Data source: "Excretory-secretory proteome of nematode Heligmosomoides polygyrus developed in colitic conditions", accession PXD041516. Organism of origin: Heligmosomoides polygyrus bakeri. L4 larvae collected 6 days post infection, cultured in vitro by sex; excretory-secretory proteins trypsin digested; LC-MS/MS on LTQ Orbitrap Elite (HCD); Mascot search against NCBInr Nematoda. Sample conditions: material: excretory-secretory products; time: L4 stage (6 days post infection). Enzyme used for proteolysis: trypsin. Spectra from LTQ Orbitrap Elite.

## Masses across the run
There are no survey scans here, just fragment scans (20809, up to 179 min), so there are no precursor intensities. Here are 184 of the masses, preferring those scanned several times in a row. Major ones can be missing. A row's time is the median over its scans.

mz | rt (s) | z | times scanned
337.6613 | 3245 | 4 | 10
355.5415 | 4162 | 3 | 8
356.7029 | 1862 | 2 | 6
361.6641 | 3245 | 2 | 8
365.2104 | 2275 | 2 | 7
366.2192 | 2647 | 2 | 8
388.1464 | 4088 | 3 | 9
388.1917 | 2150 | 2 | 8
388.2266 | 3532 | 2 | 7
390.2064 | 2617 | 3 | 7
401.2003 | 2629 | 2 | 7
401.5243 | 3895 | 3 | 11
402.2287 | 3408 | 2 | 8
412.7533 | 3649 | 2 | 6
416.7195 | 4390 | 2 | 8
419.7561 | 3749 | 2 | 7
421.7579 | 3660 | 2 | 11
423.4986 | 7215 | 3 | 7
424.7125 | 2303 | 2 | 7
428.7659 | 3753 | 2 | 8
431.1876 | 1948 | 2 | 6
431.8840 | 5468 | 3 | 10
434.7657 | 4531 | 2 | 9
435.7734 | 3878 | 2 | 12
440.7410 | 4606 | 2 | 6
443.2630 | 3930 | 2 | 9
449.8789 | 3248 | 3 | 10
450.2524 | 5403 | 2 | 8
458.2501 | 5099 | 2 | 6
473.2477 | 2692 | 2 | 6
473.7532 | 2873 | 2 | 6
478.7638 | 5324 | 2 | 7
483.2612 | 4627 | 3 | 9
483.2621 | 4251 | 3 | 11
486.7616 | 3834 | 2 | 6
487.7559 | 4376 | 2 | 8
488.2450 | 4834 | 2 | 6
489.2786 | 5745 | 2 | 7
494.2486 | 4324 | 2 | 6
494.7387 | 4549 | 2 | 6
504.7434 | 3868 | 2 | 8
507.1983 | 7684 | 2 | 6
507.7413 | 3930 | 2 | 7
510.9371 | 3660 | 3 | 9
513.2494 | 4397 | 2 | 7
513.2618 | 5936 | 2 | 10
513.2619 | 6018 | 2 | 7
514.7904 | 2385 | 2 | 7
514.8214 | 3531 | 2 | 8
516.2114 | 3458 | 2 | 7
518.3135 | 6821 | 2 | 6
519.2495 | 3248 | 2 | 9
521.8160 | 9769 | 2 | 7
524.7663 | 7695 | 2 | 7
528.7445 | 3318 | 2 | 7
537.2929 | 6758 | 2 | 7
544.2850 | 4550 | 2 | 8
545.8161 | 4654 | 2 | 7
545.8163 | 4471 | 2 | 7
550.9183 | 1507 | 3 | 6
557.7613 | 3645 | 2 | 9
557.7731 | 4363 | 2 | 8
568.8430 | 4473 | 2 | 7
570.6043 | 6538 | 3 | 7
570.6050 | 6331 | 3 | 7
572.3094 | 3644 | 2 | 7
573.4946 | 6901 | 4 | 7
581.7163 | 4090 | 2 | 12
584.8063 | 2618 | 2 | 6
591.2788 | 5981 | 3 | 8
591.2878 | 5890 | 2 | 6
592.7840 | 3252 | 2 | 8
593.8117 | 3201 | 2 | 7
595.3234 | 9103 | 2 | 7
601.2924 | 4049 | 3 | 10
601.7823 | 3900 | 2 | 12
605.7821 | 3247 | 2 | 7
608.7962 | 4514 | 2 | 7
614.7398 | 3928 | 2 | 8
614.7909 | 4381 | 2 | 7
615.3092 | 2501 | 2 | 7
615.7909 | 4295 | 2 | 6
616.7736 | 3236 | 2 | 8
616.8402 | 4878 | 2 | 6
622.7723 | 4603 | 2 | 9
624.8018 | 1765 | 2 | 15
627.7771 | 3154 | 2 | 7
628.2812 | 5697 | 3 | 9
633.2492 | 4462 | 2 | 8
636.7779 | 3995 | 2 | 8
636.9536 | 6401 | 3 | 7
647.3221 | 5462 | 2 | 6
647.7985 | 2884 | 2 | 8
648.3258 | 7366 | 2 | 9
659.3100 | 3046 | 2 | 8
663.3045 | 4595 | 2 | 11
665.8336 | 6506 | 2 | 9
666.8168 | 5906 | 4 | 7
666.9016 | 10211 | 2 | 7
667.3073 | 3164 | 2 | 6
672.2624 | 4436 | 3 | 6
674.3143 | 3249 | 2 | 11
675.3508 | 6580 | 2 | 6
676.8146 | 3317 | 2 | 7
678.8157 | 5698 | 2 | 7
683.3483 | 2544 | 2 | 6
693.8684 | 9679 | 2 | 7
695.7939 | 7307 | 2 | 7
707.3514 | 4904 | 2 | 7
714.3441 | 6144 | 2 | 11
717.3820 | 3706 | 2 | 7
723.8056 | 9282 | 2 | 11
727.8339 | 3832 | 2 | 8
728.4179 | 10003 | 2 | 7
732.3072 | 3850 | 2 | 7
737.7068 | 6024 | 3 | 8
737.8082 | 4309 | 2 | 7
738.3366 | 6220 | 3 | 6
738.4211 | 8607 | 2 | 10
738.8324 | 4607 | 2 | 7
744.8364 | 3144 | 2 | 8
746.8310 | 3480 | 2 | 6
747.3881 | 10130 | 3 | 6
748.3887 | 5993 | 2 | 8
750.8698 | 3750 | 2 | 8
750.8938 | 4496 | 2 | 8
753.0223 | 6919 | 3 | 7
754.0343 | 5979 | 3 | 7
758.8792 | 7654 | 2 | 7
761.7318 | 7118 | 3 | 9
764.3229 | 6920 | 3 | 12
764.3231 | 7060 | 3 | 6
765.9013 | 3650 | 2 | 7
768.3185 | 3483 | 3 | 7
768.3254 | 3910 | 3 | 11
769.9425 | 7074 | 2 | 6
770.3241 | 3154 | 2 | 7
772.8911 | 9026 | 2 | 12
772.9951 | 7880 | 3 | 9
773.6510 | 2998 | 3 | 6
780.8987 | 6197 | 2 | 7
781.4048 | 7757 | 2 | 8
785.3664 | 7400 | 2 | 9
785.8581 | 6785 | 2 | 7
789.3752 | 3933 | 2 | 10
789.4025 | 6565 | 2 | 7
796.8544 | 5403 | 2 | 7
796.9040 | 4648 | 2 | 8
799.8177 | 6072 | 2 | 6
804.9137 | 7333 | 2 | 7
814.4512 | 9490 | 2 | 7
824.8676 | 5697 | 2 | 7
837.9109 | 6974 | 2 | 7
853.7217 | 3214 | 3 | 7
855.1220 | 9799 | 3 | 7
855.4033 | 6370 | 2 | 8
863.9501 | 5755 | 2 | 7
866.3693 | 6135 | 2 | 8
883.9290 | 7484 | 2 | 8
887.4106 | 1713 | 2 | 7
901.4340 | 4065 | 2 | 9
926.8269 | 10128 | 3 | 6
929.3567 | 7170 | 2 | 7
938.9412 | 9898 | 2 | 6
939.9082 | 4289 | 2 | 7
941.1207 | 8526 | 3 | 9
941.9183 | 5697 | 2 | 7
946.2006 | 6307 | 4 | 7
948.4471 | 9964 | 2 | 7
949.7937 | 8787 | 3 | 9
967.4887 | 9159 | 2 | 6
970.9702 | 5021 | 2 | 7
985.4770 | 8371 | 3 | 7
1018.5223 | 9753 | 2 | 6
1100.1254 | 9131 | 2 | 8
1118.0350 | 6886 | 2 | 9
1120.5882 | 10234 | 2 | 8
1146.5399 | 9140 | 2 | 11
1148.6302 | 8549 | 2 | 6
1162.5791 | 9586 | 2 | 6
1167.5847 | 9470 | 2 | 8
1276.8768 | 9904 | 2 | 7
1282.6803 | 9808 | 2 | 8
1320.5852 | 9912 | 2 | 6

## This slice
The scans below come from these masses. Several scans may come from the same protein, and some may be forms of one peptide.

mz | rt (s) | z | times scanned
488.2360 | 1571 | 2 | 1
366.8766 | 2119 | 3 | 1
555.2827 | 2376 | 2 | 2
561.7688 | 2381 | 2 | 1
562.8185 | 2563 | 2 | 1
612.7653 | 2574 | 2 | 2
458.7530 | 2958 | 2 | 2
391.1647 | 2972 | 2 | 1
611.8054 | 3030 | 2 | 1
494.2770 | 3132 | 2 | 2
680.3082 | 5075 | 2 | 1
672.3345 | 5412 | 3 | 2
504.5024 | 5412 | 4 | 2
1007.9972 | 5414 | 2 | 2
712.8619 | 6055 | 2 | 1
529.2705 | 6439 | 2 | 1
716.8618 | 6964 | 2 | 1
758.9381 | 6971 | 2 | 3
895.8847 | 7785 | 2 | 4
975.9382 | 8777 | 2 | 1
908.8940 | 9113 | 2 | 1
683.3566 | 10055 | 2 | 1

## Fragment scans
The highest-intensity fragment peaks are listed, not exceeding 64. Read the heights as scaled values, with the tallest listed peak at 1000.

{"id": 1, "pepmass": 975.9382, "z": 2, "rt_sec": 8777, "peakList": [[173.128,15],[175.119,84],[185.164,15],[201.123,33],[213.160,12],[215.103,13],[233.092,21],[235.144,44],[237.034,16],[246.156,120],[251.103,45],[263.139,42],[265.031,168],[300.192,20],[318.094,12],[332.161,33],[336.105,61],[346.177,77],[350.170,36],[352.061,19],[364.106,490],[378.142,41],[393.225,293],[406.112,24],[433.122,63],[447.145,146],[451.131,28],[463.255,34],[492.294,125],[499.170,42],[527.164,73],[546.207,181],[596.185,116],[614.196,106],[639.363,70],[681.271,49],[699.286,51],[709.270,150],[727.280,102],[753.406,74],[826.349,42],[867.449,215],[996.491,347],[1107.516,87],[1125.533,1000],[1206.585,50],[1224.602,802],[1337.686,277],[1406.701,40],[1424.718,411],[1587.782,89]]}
Peptide: C(mmts)DVYSLVEENNFVFAR
ID confidence: confident, 99%
Peak annotations: 173.128 = internal SL-CO, 175.119 = y1, 185.164 = internal LV-CO, 201.123 = internal SL, 213.160 = internal LV, 215.103 = internal DV, 233.092 = internal YS-H2O, 235.144 = internal VY-CO, 237.034 = a2, 246.156 = y2, 251.103 = internal YS, 263.139 = internal VY, 265.031 = b2, 300.192 = internal SLV, 332.161 = internal VYS-H2O, 336.105 = a3, 350.170 = internal VYS, 393.225 = y3, 463.255 = internal VYSL, 492.294 = y4, 499.170 = a4, 527.164 = b4, 596.185 = b5-H2O, 614.196 = b5, 639.363 = y5, 699.286 = a6, 709.270 = b6-H2O, 727.280 = b6, 753.406 = y6, 826.349 = b7, 867.449 = y7, 996.491 = y8, 1107.516 = y9-H2O, 1125.533 = y9, 1206.585 = y10-H2O, 1224.602 = y10, 1337.686 = y11, 1406.701 = y12-H2O, 1424.718 = y12, 1587.782 = y13

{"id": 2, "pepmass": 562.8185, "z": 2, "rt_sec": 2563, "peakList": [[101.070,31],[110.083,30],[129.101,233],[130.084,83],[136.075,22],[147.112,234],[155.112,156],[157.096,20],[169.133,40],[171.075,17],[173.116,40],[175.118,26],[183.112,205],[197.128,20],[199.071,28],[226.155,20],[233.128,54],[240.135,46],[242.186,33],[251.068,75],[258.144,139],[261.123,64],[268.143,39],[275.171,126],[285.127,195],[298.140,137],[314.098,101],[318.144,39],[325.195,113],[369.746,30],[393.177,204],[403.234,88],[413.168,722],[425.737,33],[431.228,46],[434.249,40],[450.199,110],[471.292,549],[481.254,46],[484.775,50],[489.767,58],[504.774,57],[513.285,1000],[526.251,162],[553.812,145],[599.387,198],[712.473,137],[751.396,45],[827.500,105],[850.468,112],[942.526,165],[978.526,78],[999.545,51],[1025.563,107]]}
Peptide: (+26)-VGDDLKPVQK
ID confidence: likely, 65%
Peak annotations: 101.070 = immonium Q, 129.101 = y1-H2O, 130.084 = y1-NH3, 147.112 = y1, 169.133 = internal PV-CO, 183.112 = b2, 197.128 = internal PV, 226.155 = internal KP, 242.186 = internal LK, 258.144 = y2-NH3, 275.171 = y2, 298.140 = b3, 413.168 = b4, 425.737 = b8²⁺, 471.292 = y4, 481.254 = b9-NH3²⁺, 489.767 = b9²⁺, 526.251 = b5, 553.812 = precursor-H2O²⁺, 599.387 = y5, 712.473 = y6, 751.396 = b7, 827.500 = y7, 850.468 = b8, 942.526 = y8, 978.526 = b9, 999.545 = y9

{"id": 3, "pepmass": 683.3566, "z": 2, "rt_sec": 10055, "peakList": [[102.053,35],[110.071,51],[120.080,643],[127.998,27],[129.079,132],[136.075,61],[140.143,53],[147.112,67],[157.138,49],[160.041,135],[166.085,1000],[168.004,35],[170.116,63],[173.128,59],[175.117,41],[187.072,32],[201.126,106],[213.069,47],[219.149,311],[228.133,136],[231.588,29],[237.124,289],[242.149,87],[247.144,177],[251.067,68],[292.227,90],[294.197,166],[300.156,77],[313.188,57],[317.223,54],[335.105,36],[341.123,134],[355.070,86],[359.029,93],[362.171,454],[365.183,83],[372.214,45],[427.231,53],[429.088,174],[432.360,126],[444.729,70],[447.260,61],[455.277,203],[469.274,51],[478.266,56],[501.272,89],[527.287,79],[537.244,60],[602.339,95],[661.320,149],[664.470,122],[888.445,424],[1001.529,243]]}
Peptide: VFDIGELNLAGAF
ID confidence: confident, 99%
Peak annotations: 120.080 = immonium F, 166.085 = y1, 187.072 = internal GE, 219.149 = a2, 228.133 = internal LN, 237.124 = y2, 242.149 = internal LAG, 247.144 = b2, 300.156 = internal IGE, 313.188 = internal LAGA, 362.171 = b3, 365.183 = y4, 478.266 = y5, 661.320 = b6, 888.445 = b8, 1001.529 = b9

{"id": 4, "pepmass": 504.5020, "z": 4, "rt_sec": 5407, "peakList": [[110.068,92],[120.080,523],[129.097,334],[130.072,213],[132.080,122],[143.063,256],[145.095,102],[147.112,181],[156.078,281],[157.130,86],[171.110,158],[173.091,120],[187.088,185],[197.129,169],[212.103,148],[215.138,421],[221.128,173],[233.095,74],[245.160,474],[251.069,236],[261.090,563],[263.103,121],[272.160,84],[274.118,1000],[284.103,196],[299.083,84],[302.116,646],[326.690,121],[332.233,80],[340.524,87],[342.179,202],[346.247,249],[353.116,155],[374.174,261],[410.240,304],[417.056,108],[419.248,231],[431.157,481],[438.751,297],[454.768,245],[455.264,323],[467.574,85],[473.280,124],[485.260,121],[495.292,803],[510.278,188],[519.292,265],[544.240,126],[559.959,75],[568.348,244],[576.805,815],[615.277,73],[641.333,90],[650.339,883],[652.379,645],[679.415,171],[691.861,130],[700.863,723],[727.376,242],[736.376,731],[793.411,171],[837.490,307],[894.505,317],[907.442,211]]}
Peptide: DWEIATFDEAGKPAHTVK
ID confidence: confident, 99%
Peak annotations: 120.080 = immonium F, 147.112 = y1, 173.091 = internal AT, 263.103 = internal FD, 274.118 = a2, 284.103 = b2-H2O, 302.116 = b2, 326.690 = y6²⁺, 410.240 = y8-H2O²⁺, 419.248 = y8²⁺, 431.157 = b3, 454.768 = y9²⁺, 467.574 = y13³⁺, 510.278 = y10-H2O²⁺, 519.292 = y10²⁺, 544.240 = b4, 576.805 = y11²⁺, 615.277 = b5, 641.333 = y12-H2O²⁺, 650.339 = y12²⁺, 652.379 = y6, 691.861 = y13-H2O²⁺, 700.863 = y13²⁺, 727.376 = y14-H2O²⁺, 736.376 = y14²⁺, 837.490 = y8

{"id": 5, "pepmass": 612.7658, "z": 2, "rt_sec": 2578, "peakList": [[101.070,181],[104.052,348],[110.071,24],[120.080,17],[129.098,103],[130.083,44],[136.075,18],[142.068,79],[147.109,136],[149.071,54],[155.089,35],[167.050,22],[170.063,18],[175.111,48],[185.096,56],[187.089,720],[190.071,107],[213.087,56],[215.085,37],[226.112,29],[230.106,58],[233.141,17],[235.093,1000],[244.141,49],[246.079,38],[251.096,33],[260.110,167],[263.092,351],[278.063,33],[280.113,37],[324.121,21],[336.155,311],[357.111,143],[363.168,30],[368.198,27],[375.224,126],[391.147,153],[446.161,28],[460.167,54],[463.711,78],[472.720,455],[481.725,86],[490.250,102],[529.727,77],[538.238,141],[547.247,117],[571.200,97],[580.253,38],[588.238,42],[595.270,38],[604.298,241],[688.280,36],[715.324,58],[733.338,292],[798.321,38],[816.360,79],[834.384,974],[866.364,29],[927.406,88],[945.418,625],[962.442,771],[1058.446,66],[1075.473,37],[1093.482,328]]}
Peptide: MMQTENDLDK
ID confidence: confident, 99%
Peak annotations: 101.070 = immonium Q, 104.052 = immonium M, 235.093 = a2, 263.092 = b2, 375.224 = y3, 391.147 = b3, 460.167 = internal TEND, 472.720 = y8-H2O²⁺, 481.725 = y8²⁺, 490.250 = y4, 538.238 = y9-H2O²⁺, 547.247 = y9²⁺, 604.298 = y5, 715.324 = y6-H2O, 733.338 = y6, 834.384 = y7, 945.418 = y8-NH3, 962.442 = y8, 1075.473 = y9-H2O, 1093.482 = y9

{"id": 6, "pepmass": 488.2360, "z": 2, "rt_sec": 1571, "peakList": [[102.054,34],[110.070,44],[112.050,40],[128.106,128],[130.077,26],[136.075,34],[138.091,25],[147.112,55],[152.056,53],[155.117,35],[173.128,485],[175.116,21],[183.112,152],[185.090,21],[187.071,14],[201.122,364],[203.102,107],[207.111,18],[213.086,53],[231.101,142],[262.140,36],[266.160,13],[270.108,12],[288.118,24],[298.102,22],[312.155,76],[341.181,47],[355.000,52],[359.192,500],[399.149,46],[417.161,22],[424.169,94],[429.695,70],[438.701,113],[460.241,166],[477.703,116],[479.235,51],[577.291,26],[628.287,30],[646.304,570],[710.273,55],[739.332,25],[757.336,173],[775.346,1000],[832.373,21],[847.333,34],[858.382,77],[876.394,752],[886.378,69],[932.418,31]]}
Peptide: VTEGETPDK
ID confidence: confident, 99%
Peak annotations: 102.054 = immonium E, 147.112 = y1, 173.128 = a2, 183.112 = b2-H2O, 185.090 = internal PD-CO, 187.071 = internal EG, 201.122 = b2, 213.086 = internal PD, 262.140 = y2, 270.108 = internal TEG-H2O, 288.118 = internal TEG, 312.155 = b3-H2O, 341.181 = y3-H2O, 359.192 = y3, 417.161 = internal TEGE, 429.695 = y8-H2O²⁺, 438.701 = y8²⁺, 460.241 = y4, 628.287 = y6-H2O, 646.304 = y6, 757.336 = y7-H2O, 775.346 = y7, 858.382 = y8-H2O, 876.394 = y8

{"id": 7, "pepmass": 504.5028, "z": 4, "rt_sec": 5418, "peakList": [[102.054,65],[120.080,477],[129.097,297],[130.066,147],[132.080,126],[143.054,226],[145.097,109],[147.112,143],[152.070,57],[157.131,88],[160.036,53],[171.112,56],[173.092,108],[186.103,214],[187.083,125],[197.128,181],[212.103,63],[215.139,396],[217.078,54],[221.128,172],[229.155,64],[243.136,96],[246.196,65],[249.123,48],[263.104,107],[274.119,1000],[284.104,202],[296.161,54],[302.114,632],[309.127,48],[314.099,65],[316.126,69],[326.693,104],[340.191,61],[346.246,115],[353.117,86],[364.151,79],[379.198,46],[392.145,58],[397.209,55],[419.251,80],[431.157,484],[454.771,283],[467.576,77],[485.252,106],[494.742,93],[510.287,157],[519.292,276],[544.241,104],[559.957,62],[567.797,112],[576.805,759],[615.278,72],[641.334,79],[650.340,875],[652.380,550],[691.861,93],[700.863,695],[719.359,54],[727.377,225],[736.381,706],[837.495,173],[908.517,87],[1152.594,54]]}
The same precursor as scan 4 and at about the same time. Recurring here: scan 4's y8²⁺, y9²⁺, y10²⁺, y11²⁺, y12²⁺, y13²⁺, y13³⁺ and y14²⁺.
Peptide: DWEIATFDEAGKPAHTVK
ID confidence: confident, 99%
Peak annotations: 102.054 = immonium E, 120.080 = immonium F, 145.097 = internal AT-CO, 147.112 = y1, 173.092 = internal AT, 215.139 = internal EI-CO, 221.128 = internal TF-CO, 229.155 = y2-NH3, 243.136 = internal EI, 249.123 = internal TF, 263.104 = internal FD, 274.119 = a2, 284.104 = b2-H2O, 302.114 = b2, 326.693 = y6²⁺, 364.151 = internal TFD, 392.145 = internal FDE, 419.251 = y8²⁺, 431.157 = b3, 454.771 = y9²⁺, 467.576 = y13³⁺, 510.287 = y10-H2O²⁺, 519.292 = y10²⁺, 544.241 = b4, 567.797 = y11-H2O²⁺, 576.805 = y11²⁺, 615.278 = b5, 641.334 = y12-H2O²⁺, 650.340 = y12²⁺, 652.380 = y6, 691.861 = y13-H2O²⁺, 700.863 = y13²⁺, 727.377 = y14-H2O²⁺, 736.381 = y14²⁺, 837.495 = y8, 1152.594 = y11

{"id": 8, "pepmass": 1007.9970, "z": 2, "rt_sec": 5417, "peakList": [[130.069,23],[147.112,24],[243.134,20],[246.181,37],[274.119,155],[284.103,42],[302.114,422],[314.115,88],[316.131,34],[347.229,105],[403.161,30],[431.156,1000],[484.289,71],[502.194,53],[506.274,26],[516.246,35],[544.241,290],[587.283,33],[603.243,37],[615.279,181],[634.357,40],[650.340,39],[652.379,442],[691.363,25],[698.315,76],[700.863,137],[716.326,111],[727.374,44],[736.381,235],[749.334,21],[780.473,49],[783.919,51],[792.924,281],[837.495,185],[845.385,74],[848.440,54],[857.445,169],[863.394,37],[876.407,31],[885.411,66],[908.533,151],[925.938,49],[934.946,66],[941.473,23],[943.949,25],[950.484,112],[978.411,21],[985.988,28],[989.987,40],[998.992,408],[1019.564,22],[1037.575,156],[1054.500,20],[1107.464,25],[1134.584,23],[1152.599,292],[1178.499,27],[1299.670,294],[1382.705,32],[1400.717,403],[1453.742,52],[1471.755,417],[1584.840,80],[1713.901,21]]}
The same neutral mass as scan 4, at another charge and at about the same time. The peaks in common include that scan's b4, b5, y1, y6, y8, y12²⁺, y13²⁺ and y14²⁺.
Peptide: DWEIATFDEAGKPAHTVK
ID confidence: confident, 99%
Peak annotations: 147.112 = y1, 243.134 = internal EI, 246.181 = y2, 274.119 = a2, 284.103 = b2-H2O, 302.114 = b2, 316.131 = internal WE, 347.229 = y3, 403.161 = a3, 431.156 = b3, 484.289 = y4, 506.274 = internal PAHTV, 516.246 = a4, 544.241 = b4, 587.283 = a5, 615.279 = b5, 650.340 = y12²⁺, 652.379 = y6, 698.315 = b6-H2O, 700.863 = y13²⁺, 716.326 = b6, 727.374 = y14-H2O²⁺, 736.381 = y14²⁺, 780.473 = y7, 783.919 = y15-H2O²⁺, 792.924 = y15²⁺, 837.495 = y8, 845.385 = b7-H2O, 848.440 = y16-H2O²⁺, 857.445 = y16²⁺, 863.394 = b7, 876.407 = b16-H2O²⁺, 885.411 = b16²⁺, 908.533 = y9, 925.938 = b17-H2O²⁺, 934.946 = b17²⁺, 941.473 = y17-H2O²⁺, 950.484 = y17²⁺, 998.992 = precursor-H2O²⁺, 1019.564 = y10-H2O, 1037.575 = y10, 1107.464 = b9, 1134.584 = y11-H2O, 1152.599 = y11, 1178.499 = b10, 1299.670 = y12, 1382.705 = y13-H2O, 1400.717 = y13, 1453.742 = y14-H2O, 1471.755 = y14, 1584.840 = y15

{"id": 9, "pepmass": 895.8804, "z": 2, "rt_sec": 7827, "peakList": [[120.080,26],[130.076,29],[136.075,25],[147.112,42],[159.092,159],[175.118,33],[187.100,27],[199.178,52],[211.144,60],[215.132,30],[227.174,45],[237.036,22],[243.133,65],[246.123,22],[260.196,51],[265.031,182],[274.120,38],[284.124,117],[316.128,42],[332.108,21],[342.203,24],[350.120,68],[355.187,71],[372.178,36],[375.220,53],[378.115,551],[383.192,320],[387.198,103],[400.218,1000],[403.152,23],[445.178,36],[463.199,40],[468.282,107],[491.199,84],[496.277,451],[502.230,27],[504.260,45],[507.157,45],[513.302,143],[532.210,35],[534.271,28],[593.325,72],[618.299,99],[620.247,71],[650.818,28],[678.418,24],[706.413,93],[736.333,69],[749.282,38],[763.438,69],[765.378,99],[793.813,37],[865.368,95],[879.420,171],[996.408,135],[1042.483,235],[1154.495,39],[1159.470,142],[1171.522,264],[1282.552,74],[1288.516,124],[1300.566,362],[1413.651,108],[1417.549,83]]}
Peptide: C(mmts)DLLEEYNFNEDLK
ID confidence: confident, 99%
Peak annotations: 120.080 = immonium F, 136.075 = immonium Y, 147.112 = y1, 237.036 = a2, 260.196 = y2, 265.031 = b2, 342.203 = internal DLL, 350.120 = a3, 372.178 = internal LEE, 375.220 = y3, 378.115 = b3, 491.199 = b4, 504.260 = y4, 749.282 = b6, 765.378 = y6, 879.420 = y7, 1042.483 = y8, 1154.495 = y9-NH3, 1171.522 = y9, 1282.552 = y10-H2O, 1300.566 = y10, 1413.651 = y11

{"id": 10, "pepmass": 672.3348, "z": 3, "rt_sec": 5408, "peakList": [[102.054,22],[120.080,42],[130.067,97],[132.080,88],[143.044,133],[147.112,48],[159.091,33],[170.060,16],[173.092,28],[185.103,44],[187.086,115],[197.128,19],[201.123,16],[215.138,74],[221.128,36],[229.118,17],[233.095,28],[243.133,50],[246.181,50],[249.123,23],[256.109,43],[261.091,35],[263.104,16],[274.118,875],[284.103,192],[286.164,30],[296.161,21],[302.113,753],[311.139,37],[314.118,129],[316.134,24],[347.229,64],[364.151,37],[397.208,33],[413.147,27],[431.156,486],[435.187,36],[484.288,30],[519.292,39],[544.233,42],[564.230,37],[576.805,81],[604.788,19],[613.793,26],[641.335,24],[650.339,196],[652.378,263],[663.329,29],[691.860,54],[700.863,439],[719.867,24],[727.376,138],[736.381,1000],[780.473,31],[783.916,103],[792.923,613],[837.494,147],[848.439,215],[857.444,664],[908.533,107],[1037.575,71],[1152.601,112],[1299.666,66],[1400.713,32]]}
The same neutral mass as scan 7, in a different charge state and at about the same time. Shared peaks include scan 7's y6, y8, y10²⁺, y11, y11²⁺, y12²⁺, y13²⁺ and y14²⁺.
Peptide: DWEIATFDEAGKPAHTVK
ID confidence: confident, 99%
Peak annotations: 102.054 = immonium E, 120.080 = immonium F, 147.112 = y1, 159.091 = immonium W, 173.092 = internal AT, 201.123 = internal TV, 215.138 = internal EI-CO, 221.128 = internal TF-CO, 243.133 = internal EI, 246.181 = y2, 249.123 = internal TF, 263.104 = internal FD, 274.118 = a2, 284.103 = b2-H2O, 302.113 = b2, 347.229 = y3, 364.151 = internal TFD, 413.147 = b3-H2O, 431.156 = b3, 435.187 = internal ATFD, 484.288 = y4, 519.292 = y10²⁺, 576.805 = y11²⁺, 641.335 = y12-H2O²⁺, 650.339 = y12²⁺, 652.378 = y6, 691.860 = y13-H2O²⁺, 700.863 = y13²⁺, 727.376 = y14-H2O²⁺, 736.381 = y14²⁺, 780.473 = y7, 783.916 = y15-H2O²⁺, 792.923 = y15²⁺, 837.494 = y8, 848.439 = y16-H2O²⁺, 857.444 = y16²⁺, 908.533 = y9, 1037.575 = y10, 1152.601 = y11, 1299.666 = y12, 1400.713 = y13

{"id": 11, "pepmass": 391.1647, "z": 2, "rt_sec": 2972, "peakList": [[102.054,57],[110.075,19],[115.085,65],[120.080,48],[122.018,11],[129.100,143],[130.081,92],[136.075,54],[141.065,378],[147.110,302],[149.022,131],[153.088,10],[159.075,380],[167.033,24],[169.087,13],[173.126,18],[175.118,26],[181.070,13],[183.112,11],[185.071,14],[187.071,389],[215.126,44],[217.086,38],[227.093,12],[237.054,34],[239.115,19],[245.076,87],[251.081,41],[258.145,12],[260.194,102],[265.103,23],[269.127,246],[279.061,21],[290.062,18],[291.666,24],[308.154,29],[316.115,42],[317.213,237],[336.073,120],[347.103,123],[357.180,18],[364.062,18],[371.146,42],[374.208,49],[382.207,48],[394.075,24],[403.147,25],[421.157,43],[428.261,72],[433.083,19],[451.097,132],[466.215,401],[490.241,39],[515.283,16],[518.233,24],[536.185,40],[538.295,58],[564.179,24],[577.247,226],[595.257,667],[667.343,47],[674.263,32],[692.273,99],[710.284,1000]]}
Peptide: ADEC(mmts)GLK
ID confidence: confident, 99%
Peak annotations: 102.054 = immonium E, 147.110 = y1, 159.075 = a2, 187.071 = b2, 245.076 = internal DE, 260.194 = y2, 316.115 = b3, 317.213 = y3, 394.075 = internal DEC(mmts), 451.097 = internal DEC(mmts)G, 466.215 = y4, 577.247 = y5-H2O, 595.257 = y5, 692.273 = y6-H2O, 710.284 = y6

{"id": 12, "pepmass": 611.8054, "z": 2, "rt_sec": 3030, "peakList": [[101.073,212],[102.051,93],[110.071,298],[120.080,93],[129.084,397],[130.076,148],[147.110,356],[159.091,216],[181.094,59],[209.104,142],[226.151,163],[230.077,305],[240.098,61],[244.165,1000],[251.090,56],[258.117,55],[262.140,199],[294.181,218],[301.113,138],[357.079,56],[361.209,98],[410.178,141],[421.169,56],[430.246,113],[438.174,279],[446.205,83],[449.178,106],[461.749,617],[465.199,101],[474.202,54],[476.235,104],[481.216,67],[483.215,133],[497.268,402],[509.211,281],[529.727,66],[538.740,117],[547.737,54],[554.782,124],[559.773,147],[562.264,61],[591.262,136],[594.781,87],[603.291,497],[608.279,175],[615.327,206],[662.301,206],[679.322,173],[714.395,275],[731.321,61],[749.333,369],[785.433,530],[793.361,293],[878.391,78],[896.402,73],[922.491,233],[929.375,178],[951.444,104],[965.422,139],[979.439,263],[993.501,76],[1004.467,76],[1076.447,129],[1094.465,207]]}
Peptide: NDAHAVANWPK
ID confidence: probable, 90%
Peak annotations: 110.071 = immonium H, 159.091 = immonium W, 209.104 = internal AH, 230.077 = b2, 244.165 = y2, 301.113 = b3, 410.178 = a4, 430.246 = y3, 438.174 = b4, 461.749 = y8²⁺, 481.216 = b9-H2O²⁺, 497.268 = y9²⁺, 509.211 = b5, 554.782 = y10²⁺, 603.291 = precursor-NH3²⁺, 608.279 = b6, 615.327 = y5, 679.322 = b7, 714.395 = y6, 785.433 = y7, 793.361 = b8, 922.491 = y8, 951.444 = a9, 979.439 = b9

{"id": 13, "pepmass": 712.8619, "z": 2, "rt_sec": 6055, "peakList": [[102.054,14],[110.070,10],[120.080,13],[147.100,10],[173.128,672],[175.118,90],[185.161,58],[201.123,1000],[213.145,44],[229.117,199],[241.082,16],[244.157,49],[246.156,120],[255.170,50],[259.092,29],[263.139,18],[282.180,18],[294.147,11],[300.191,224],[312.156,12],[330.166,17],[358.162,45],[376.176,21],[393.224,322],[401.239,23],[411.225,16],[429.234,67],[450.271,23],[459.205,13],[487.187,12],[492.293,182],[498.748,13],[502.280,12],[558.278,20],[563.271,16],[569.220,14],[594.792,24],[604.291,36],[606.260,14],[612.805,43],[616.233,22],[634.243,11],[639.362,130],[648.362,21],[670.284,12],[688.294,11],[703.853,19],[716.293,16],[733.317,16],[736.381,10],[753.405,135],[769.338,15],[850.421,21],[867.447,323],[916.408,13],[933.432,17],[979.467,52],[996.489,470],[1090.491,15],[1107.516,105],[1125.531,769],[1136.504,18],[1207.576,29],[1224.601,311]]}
Relative to scan 1, the neutral mass is about 526.15 Da lighter. The peaks in common include scan 1's y3, y4, y5, y6, y7, y8, y9 and y10. Shifted by that mass: that scan's b6 to 201.123 (b2 here), b7 to 300.191 (b3 here).
Peptide: SLVEENNFVFAR
ID confidence: confident, 99%
Peak annotations: 102.054 = immonium E, 120.080 = immonium F, 173.128 = a2, 175.118 = y1, 201.123 = b2, 229.117 = internal VE, 241.082 = internal EE-H2O, 246.156 = y2, 259.092 = internal EE, 282.180 = b3-H2O, 300.191 = b3, 358.162 = internal VEE, 393.224 = y3, 401.239 = a4, 411.225 = b4-H2O, 429.234 = b4, 492.293 = y4, 498.748 = y8²⁺, 558.278 = b5, 563.271 = y9²⁺, 604.291 = y10-NH3²⁺, 612.805 = y10²⁺, 639.362 = y5, 703.853 = precursor-H2O²⁺, 736.381 = y6-NH3, 753.405 = y6, 769.338 = b7-NH3, 850.421 = y7-NH3, 867.447 = y7, 916.408 = b8-NH3, 933.432 = b8, 979.467 = y8-NH3, 996.489 = y8, 1107.516 = y9-H2O, 1125.531 = y9, 1207.576 = y10-NH3, 1224.601 = y10

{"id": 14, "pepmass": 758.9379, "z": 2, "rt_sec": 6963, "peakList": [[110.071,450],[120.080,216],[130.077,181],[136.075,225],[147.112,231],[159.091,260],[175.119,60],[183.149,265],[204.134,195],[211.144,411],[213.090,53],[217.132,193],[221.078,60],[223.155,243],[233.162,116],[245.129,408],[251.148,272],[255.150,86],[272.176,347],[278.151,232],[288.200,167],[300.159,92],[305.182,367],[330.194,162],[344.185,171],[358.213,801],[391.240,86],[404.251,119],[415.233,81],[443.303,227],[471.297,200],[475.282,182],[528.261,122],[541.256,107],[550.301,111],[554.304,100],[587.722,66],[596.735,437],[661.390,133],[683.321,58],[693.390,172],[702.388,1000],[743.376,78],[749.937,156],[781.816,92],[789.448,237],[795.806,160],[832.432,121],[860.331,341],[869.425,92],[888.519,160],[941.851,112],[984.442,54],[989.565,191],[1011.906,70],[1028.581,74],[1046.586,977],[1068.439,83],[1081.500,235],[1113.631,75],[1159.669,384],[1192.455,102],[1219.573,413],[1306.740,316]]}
Peptide: LPFIGTVQSVAVTGK
ID confidence: confident, 99%
Peak annotations: 120.080 = immonium F, 147.112 = y1, 183.149 = a2, 204.134 = y2, 211.144 = b2, 217.132 = internal PF-CO, 245.129 = internal PF, 305.182 = y3, 358.213 = b3, 404.251 = y4, 415.233 = internal PFIG, 443.303 = a4, 471.297 = b4, 661.390 = y7, 693.390 = y14-H2O²⁺, 749.937 = precursor-H2O²⁺, 789.448 = y8, 888.519 = y9, 989.565 = y10, 1028.581 = y11-H2O, 1046.586 = y11, 1113.631 = b11, 1159.669 = y12, 1306.740 = y13

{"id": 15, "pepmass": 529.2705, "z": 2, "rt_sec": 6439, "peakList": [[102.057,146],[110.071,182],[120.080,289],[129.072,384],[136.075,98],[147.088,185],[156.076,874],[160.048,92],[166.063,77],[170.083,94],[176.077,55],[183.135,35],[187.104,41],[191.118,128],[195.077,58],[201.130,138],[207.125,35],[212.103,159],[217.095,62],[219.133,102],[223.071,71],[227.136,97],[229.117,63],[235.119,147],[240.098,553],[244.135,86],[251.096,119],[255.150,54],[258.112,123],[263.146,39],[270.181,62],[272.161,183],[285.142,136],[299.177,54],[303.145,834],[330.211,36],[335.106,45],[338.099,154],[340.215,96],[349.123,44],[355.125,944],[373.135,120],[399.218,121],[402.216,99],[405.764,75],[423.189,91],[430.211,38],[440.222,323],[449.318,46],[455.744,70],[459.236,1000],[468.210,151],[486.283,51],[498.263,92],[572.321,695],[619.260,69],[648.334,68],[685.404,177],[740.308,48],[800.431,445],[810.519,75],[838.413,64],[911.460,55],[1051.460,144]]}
Peptide: EQDLLGVFH
ID confidence: confident, 99%
Peak annotations: 102.057 = a1, 110.071 = immonium H, 120.080 = immonium F, 156.076 = y1, 229.117 = internal DL, 240.098 = b2-H2O, 258.112 = b2, 270.181 = internal LGV, 303.145 = y2, 355.125 = b3-H2O, 373.135 = b3, 402.216 = y3, 455.744 = y8-H2O²⁺, 459.236 = y4, 468.210 = b4-H2O, 572.321 = y5, 685.404 = y6, 800.431 = y7, 911.460 = y8-NH3

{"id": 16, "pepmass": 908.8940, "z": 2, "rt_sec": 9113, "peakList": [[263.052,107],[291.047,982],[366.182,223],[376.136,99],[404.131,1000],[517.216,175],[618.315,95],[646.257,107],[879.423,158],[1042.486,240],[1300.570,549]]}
Against scan 9, the neutral mass is about 26.03 Da heavier. The peaks in common include that scan's y7, y8 and y10. Shifted by that mass: that scan's b3 to 404.131, b4 to 517.216.
Peptide: (+26)-C(mmts)DLLEEYNFNEDLK
ID confidence: probable, 90%
Peak annotations: 263.052 = a2, 291.047 = b2, 376.136 = a3, 404.131 = b3, 517.216 = b4, 618.315 = y5, 646.257 = b5, 879.423 = y7, 1042.486 = y8, 1300.570 = y10

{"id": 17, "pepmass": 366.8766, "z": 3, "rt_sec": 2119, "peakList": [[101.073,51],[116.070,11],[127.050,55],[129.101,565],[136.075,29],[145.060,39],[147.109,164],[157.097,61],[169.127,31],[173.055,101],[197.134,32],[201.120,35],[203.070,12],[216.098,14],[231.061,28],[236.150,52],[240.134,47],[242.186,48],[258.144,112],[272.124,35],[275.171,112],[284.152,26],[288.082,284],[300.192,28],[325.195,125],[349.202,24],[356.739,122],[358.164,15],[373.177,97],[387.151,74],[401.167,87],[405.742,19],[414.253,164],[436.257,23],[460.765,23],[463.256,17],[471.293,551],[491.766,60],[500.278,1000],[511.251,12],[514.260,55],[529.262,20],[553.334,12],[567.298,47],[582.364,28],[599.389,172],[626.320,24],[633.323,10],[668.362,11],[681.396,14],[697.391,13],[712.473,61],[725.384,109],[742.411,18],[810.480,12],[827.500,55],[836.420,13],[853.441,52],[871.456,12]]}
Peptide: VGDDLKPVQK
ID confidence: confident, 99%
Peak annotations: 129.101 = a2, 145.060 = internal GD-CO, 157.097 = b2, 173.055 = internal GD, 231.061 = internal DD, 236.150 = y4²⁺, 242.186 = internal LK, 258.144 = y2-NH3, 272.124 = b3, 275.171 = y2, 288.082 = internal GDD, 356.739 = y6²⁺, 387.151 = b4, 401.167 = internal GDDL, 405.742 = y7-NH3²⁺, 414.253 = y7²⁺, 463.256 = y8-NH3²⁺, 471.293 = y4, 491.766 = y9-NH3²⁺, 500.278 = y9²⁺, 582.364 = y5-NH3, 599.389 = y5, 697.391 = a7, 712.473 = y6, 725.384 = b7, 810.480 = y7-NH3, 827.500 = y7

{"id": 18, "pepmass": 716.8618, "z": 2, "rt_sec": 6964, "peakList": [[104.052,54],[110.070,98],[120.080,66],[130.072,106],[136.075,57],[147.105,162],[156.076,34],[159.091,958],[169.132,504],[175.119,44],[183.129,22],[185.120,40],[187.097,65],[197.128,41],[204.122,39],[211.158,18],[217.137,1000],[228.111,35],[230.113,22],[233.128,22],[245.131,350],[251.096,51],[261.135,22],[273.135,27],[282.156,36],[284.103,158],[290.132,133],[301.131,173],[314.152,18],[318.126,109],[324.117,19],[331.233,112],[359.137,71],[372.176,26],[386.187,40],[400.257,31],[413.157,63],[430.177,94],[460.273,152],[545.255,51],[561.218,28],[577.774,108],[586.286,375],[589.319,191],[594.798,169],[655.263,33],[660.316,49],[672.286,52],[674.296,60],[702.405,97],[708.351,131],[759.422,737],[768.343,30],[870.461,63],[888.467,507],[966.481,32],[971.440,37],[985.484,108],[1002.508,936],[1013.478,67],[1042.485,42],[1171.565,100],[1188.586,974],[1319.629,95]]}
Peptide: LMWNEGLEEIAK
ID confidence: confident, 99%
Peak annotations: 104.052 = immonium M, 159.091 = immonium W, 217.137 = a2, 245.131 = b2, 273.135 = internal WN-CO, 290.132 = internal MW-CO, 301.131 = internal WN, 318.126 = internal MW, 331.233 = y3, 372.176 = internal LEE, 460.273 = y4, 545.255 = b4, 586.286 = y10-NH3²⁺, 589.319 = y5, 594.798 = y10²⁺, 660.316 = y11²⁺, 674.296 = b5, 702.405 = y6, 708.351 = precursor-NH3²⁺, 759.422 = y7, 870.461 = y8-H2O, 888.467 = y8, 985.484 = y9-NH3, 1002.508 = y9, 1171.565 = y10-NH3, 1188.586 = y10, 1319.629 = y11

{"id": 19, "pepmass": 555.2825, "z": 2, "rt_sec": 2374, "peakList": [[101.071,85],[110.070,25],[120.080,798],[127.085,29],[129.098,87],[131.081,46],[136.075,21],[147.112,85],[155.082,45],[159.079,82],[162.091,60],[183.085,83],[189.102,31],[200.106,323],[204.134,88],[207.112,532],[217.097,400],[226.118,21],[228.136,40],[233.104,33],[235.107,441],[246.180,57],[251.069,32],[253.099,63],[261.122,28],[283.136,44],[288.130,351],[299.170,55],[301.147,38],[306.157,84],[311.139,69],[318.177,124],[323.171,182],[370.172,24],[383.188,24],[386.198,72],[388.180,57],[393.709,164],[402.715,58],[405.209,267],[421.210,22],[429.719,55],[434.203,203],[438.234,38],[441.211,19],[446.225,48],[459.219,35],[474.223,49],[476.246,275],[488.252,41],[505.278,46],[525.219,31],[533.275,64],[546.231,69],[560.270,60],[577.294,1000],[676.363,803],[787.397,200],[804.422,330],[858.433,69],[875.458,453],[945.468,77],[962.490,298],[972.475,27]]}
Peptide: FSAQVTASNGK
ID confidence: confident, 99%
Peak annotations: 101.071 = immonium Q, 120.080 = immonium F, 147.112 = y1, 204.134 = y2, 207.112 = a2, 217.097 = b2-H2O, 228.136 = internal QV, 235.107 = b2, 299.170 = internal AQV, 318.177 = y3, 388.180 = y4-NH3, 393.709 = y8-H2O²⁺, 402.715 = y8²⁺, 405.209 = y4, 429.719 = y9-NH3²⁺, 434.203 = b4, 438.234 = y9²⁺, 459.219 = y5-NH3, 476.246 = y5, 505.278 = a5, 533.275 = b5, 560.270 = y6-NH3, 577.294 = y6, 676.363 = y7, 787.397 = y8-NH3, 804.422 = y8, 858.433 = y9-NH3, 875.458 = y9, 945.468 = y10-NH3, 962.490 = y10

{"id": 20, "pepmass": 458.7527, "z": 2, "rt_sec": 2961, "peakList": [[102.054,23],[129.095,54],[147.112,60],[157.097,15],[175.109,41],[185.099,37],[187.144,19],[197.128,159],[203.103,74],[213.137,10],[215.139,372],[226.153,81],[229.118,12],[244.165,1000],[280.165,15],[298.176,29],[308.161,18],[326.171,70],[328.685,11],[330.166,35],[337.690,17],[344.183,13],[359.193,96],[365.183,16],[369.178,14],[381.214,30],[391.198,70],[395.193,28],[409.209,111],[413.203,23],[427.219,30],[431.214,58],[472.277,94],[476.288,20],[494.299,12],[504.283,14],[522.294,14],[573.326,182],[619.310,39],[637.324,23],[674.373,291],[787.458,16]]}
Peptide: ELTTIDPK
ID confidence: likely, 80%
Other contenders: EITTIDPK, unlikely, 15%
Peak annotations for the leading candidate: 102.054 = a1, 147.112 = y1, 175.109 = internal TT-CO, 203.103 = internal TT, 215.139 = a2, 226.153 = y2-H2O, 229.118 = internal ID, 244.165 = y2, 326.171 = b3-H2O, 328.685 = y6-H2O²⁺, 330.166 = internal TID, 337.690 = y6²⁺, 344.183 = b3, 359.193 = y3, 427.219 = b4-H2O, 431.214 = internal TTID, 472.277 = y4, 573.326 = y5, 674.373 = y6, 787.458 = y7

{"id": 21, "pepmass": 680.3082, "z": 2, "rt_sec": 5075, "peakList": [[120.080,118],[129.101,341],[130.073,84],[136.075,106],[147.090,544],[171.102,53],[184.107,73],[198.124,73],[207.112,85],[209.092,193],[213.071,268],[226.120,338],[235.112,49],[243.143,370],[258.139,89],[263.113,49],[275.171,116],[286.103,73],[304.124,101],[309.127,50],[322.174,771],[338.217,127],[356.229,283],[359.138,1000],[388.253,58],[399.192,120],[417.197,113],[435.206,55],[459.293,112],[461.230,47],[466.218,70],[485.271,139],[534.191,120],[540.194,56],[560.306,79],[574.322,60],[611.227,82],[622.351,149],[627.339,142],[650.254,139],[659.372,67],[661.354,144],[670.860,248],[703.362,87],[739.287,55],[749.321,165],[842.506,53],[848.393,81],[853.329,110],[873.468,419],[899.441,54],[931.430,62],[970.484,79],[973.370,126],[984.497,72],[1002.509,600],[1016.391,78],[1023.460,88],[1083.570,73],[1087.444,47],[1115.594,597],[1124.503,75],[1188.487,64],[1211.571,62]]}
Peptide: FSTC(mmts)SQVVENAK isolated at M+1
ID confidence: likely, 75%
Peak annotations: 120.080 = immonium F, 129.101 = y1-H2O, 207.112 = a2, 235.112 = b2, 461.230 = y4, 560.306 = y5, 659.372 = y6, 1023.460 = y9, 1124.503 = y10

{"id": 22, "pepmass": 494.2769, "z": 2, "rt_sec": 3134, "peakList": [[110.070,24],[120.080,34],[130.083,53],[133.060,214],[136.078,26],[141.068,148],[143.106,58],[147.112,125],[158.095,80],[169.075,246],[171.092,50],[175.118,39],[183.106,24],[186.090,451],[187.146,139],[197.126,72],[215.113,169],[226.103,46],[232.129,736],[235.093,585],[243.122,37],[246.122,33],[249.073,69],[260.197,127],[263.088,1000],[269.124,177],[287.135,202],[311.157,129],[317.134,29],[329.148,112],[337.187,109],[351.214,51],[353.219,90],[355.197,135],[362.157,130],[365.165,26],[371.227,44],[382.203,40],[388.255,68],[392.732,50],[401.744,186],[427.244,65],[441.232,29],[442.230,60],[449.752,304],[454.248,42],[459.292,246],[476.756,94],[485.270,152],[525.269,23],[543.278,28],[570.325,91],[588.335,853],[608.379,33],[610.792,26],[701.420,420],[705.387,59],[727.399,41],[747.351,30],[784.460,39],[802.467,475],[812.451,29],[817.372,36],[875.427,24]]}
Peptide: ANTIEAQLK
ID confidence: confident, 99%
Peak annotations: 147.112 = y1, 186.090 = b2, 260.197 = y2, 269.124 = b3-H2O, 287.135 = b3, 329.148 = internal EAQ, 351.214 = y6²⁺, 371.227 = y3-NH3, 388.255 = y3, 392.732 = y7-H2O²⁺, 442.230 = internal IEAQ, 449.752 = y8-H2O²⁺, 459.292 = y4, 485.270 = precursor-H2O²⁺, 570.325 = y5-H2O, 588.335 = y5, 701.420 = y6, 784.460 = y7-H2O, 802.467 = y7

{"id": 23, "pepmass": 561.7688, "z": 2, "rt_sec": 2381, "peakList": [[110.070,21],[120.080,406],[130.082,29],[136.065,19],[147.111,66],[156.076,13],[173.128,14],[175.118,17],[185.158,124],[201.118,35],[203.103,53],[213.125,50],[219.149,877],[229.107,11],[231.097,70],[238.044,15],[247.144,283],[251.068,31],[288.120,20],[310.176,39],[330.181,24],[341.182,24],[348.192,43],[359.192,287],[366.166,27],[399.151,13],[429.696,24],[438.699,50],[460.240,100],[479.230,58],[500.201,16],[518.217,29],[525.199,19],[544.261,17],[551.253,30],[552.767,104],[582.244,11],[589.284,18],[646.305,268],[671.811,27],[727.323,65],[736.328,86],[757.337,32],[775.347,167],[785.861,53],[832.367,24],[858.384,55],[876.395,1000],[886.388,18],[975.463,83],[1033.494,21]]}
Compared with scan 6, this peptide measures about 147.07 Da heavier. The peaks in common include that scan's y1, y3, y4, y6, y7, y8 and y8²⁺. Shifted by that mass: scan 6's b2 to 348.192 (b3 here).
Peptide: FVTEGETPDK
ID confidence: confident, 99%
Peak annotations: 120.080 = immonium F, 147.111 = y1, 203.103 = internal TE-CO, 219.149 = a2, 231.097 = internal TE, 247.144 = b2, 288.120 = internal TEG, 330.181 = b3-H2O, 341.182 = y3-H2O, 348.192 = b3, 359.192 = y3, 429.696 = y8-H2O²⁺, 438.699 = y8²⁺, 460.240 = y4, 479.230 = y9-H2O²⁺, 552.767 = precursor-H2O²⁺, 589.284 = y5, 646.305 = y6, 757.337 = y7-H2O, 775.347 = y7, 858.384 = y8-H2O, 876.395 = y8, 975.463 = y9

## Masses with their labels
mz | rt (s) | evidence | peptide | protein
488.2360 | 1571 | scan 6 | VTEGETPDK | Transthyretin-like family protein (A0A183FWM6)
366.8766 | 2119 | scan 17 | VGDDLKPVQK | Cystatin domain-containing protein (A0A183FVV0)
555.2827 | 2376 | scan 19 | FSAQVTASNGK | Cystatin domain-containing protein (A0A183FVV0)
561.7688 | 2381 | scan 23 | FVTEGETPDK | Transthyretin-like family protein (A0A183FWM6)
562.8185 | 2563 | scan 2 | (+26)-VGDDLKPVQK (uncertain) | Cystatin domain-containing protein (A0A183FVV0), if the peptide is right
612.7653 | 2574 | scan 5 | MMQTENDLDK | Tropomyosin (A8D2L1)
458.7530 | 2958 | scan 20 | ELTTIDPK (I or L uncertain) | Transthyretin-like family protein (A0A183FWM6)
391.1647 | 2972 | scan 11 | ADEC(mmts)GLK | Cystatin domain-containing protein (A0A183FVV0)
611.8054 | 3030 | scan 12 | NDAHAVANWPK | SCP domain-containing protein (A0A183FQW2)
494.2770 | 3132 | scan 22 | ANTIEAQLK | Tropomyosin (A8D2L1)
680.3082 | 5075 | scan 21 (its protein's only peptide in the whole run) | FSTC(mmts)SQVVENAK isolated at M+1 (uncertain) | PAN domain protein (A0A183GCJ4), if the peptide is right (rests on one peptide)
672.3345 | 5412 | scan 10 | DWEIATFDEAGKPAHTVK | Cystatin domain-containing protein (A0A183FVV0)
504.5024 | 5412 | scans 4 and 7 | DWEIATFDEAGKPAHTVK | Cystatin domain-containing protein (A0A183FVV0)
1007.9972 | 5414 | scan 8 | DWEIATFDEAGKPAHTVK | Cystatin domain-containing protein (A0A183FVV0)
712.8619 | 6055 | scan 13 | SLVEENNFVFAR | Secreted protein (A0A183FDQ7)
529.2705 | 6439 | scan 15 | EQDLLGVFH | 10 kDa heat shock protein, mitochondrial (A0A183FJW3)
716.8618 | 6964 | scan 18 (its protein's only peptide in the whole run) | LMWNEGLEEIAK | Phospholipase B-like (A0A183GN86) (rests on one peptide)
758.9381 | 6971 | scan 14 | LPFIGTVQSVAVTGK | Transthyretin-like family protein (A0A183FWM6)
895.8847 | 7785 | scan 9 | C(mmts)DLLEEYNFNEDLK | SCP domain-containing protein (A0A183FQW2)
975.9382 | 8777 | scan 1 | C(mmts)DVYSLVEENNFVFAR | Secreted protein (A0A183FDQ7)
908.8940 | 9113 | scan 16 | (+26)-C(mmts)DLLEEYNFNEDLK | SCP domain-containing protein (A0A183FQW2)
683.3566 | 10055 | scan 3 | VFDIGELNLAGAF | Transthyretin-like family protein (A0A183FWM6)

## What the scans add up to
- Scans 1 and 13: 2 peptides of Secreted protein (HPBE_LOCUS4418, A0A183FDQ7). These scans cover residues 21-36 of its 90 residues.
- Scans 3, 6, 14, 20 and 23: 5 peptides of Transthyretin-like family protein (HPBE_LOCUS12857, A0A183FWM6). These scans cover residues 16-30, 75-82 and 107-129 of its 138 residues.
- Scans 4, 7, 8, 10, 11, 17 and 19: 4 peptides of Cystatin domain-containing protein (HPBE_LOCUS12496, A0A183FVV0). These scans cover residues 31-41, 61-85 and 98-107 of its 122 residues. Scan 2 may belong here too.
- Scans 5 and 22: 2 peptides of Tropomyosin (A8D2L1). These scans cover residues 50-59 and 141-149 of its 284 residues.
- Scans 9, 12 and 16: 2 peptides of SCP domain-containing protein (HPBE_LOCUS10164, A0A183FQW2). These scans cover residues 12-36 of its 143 residues.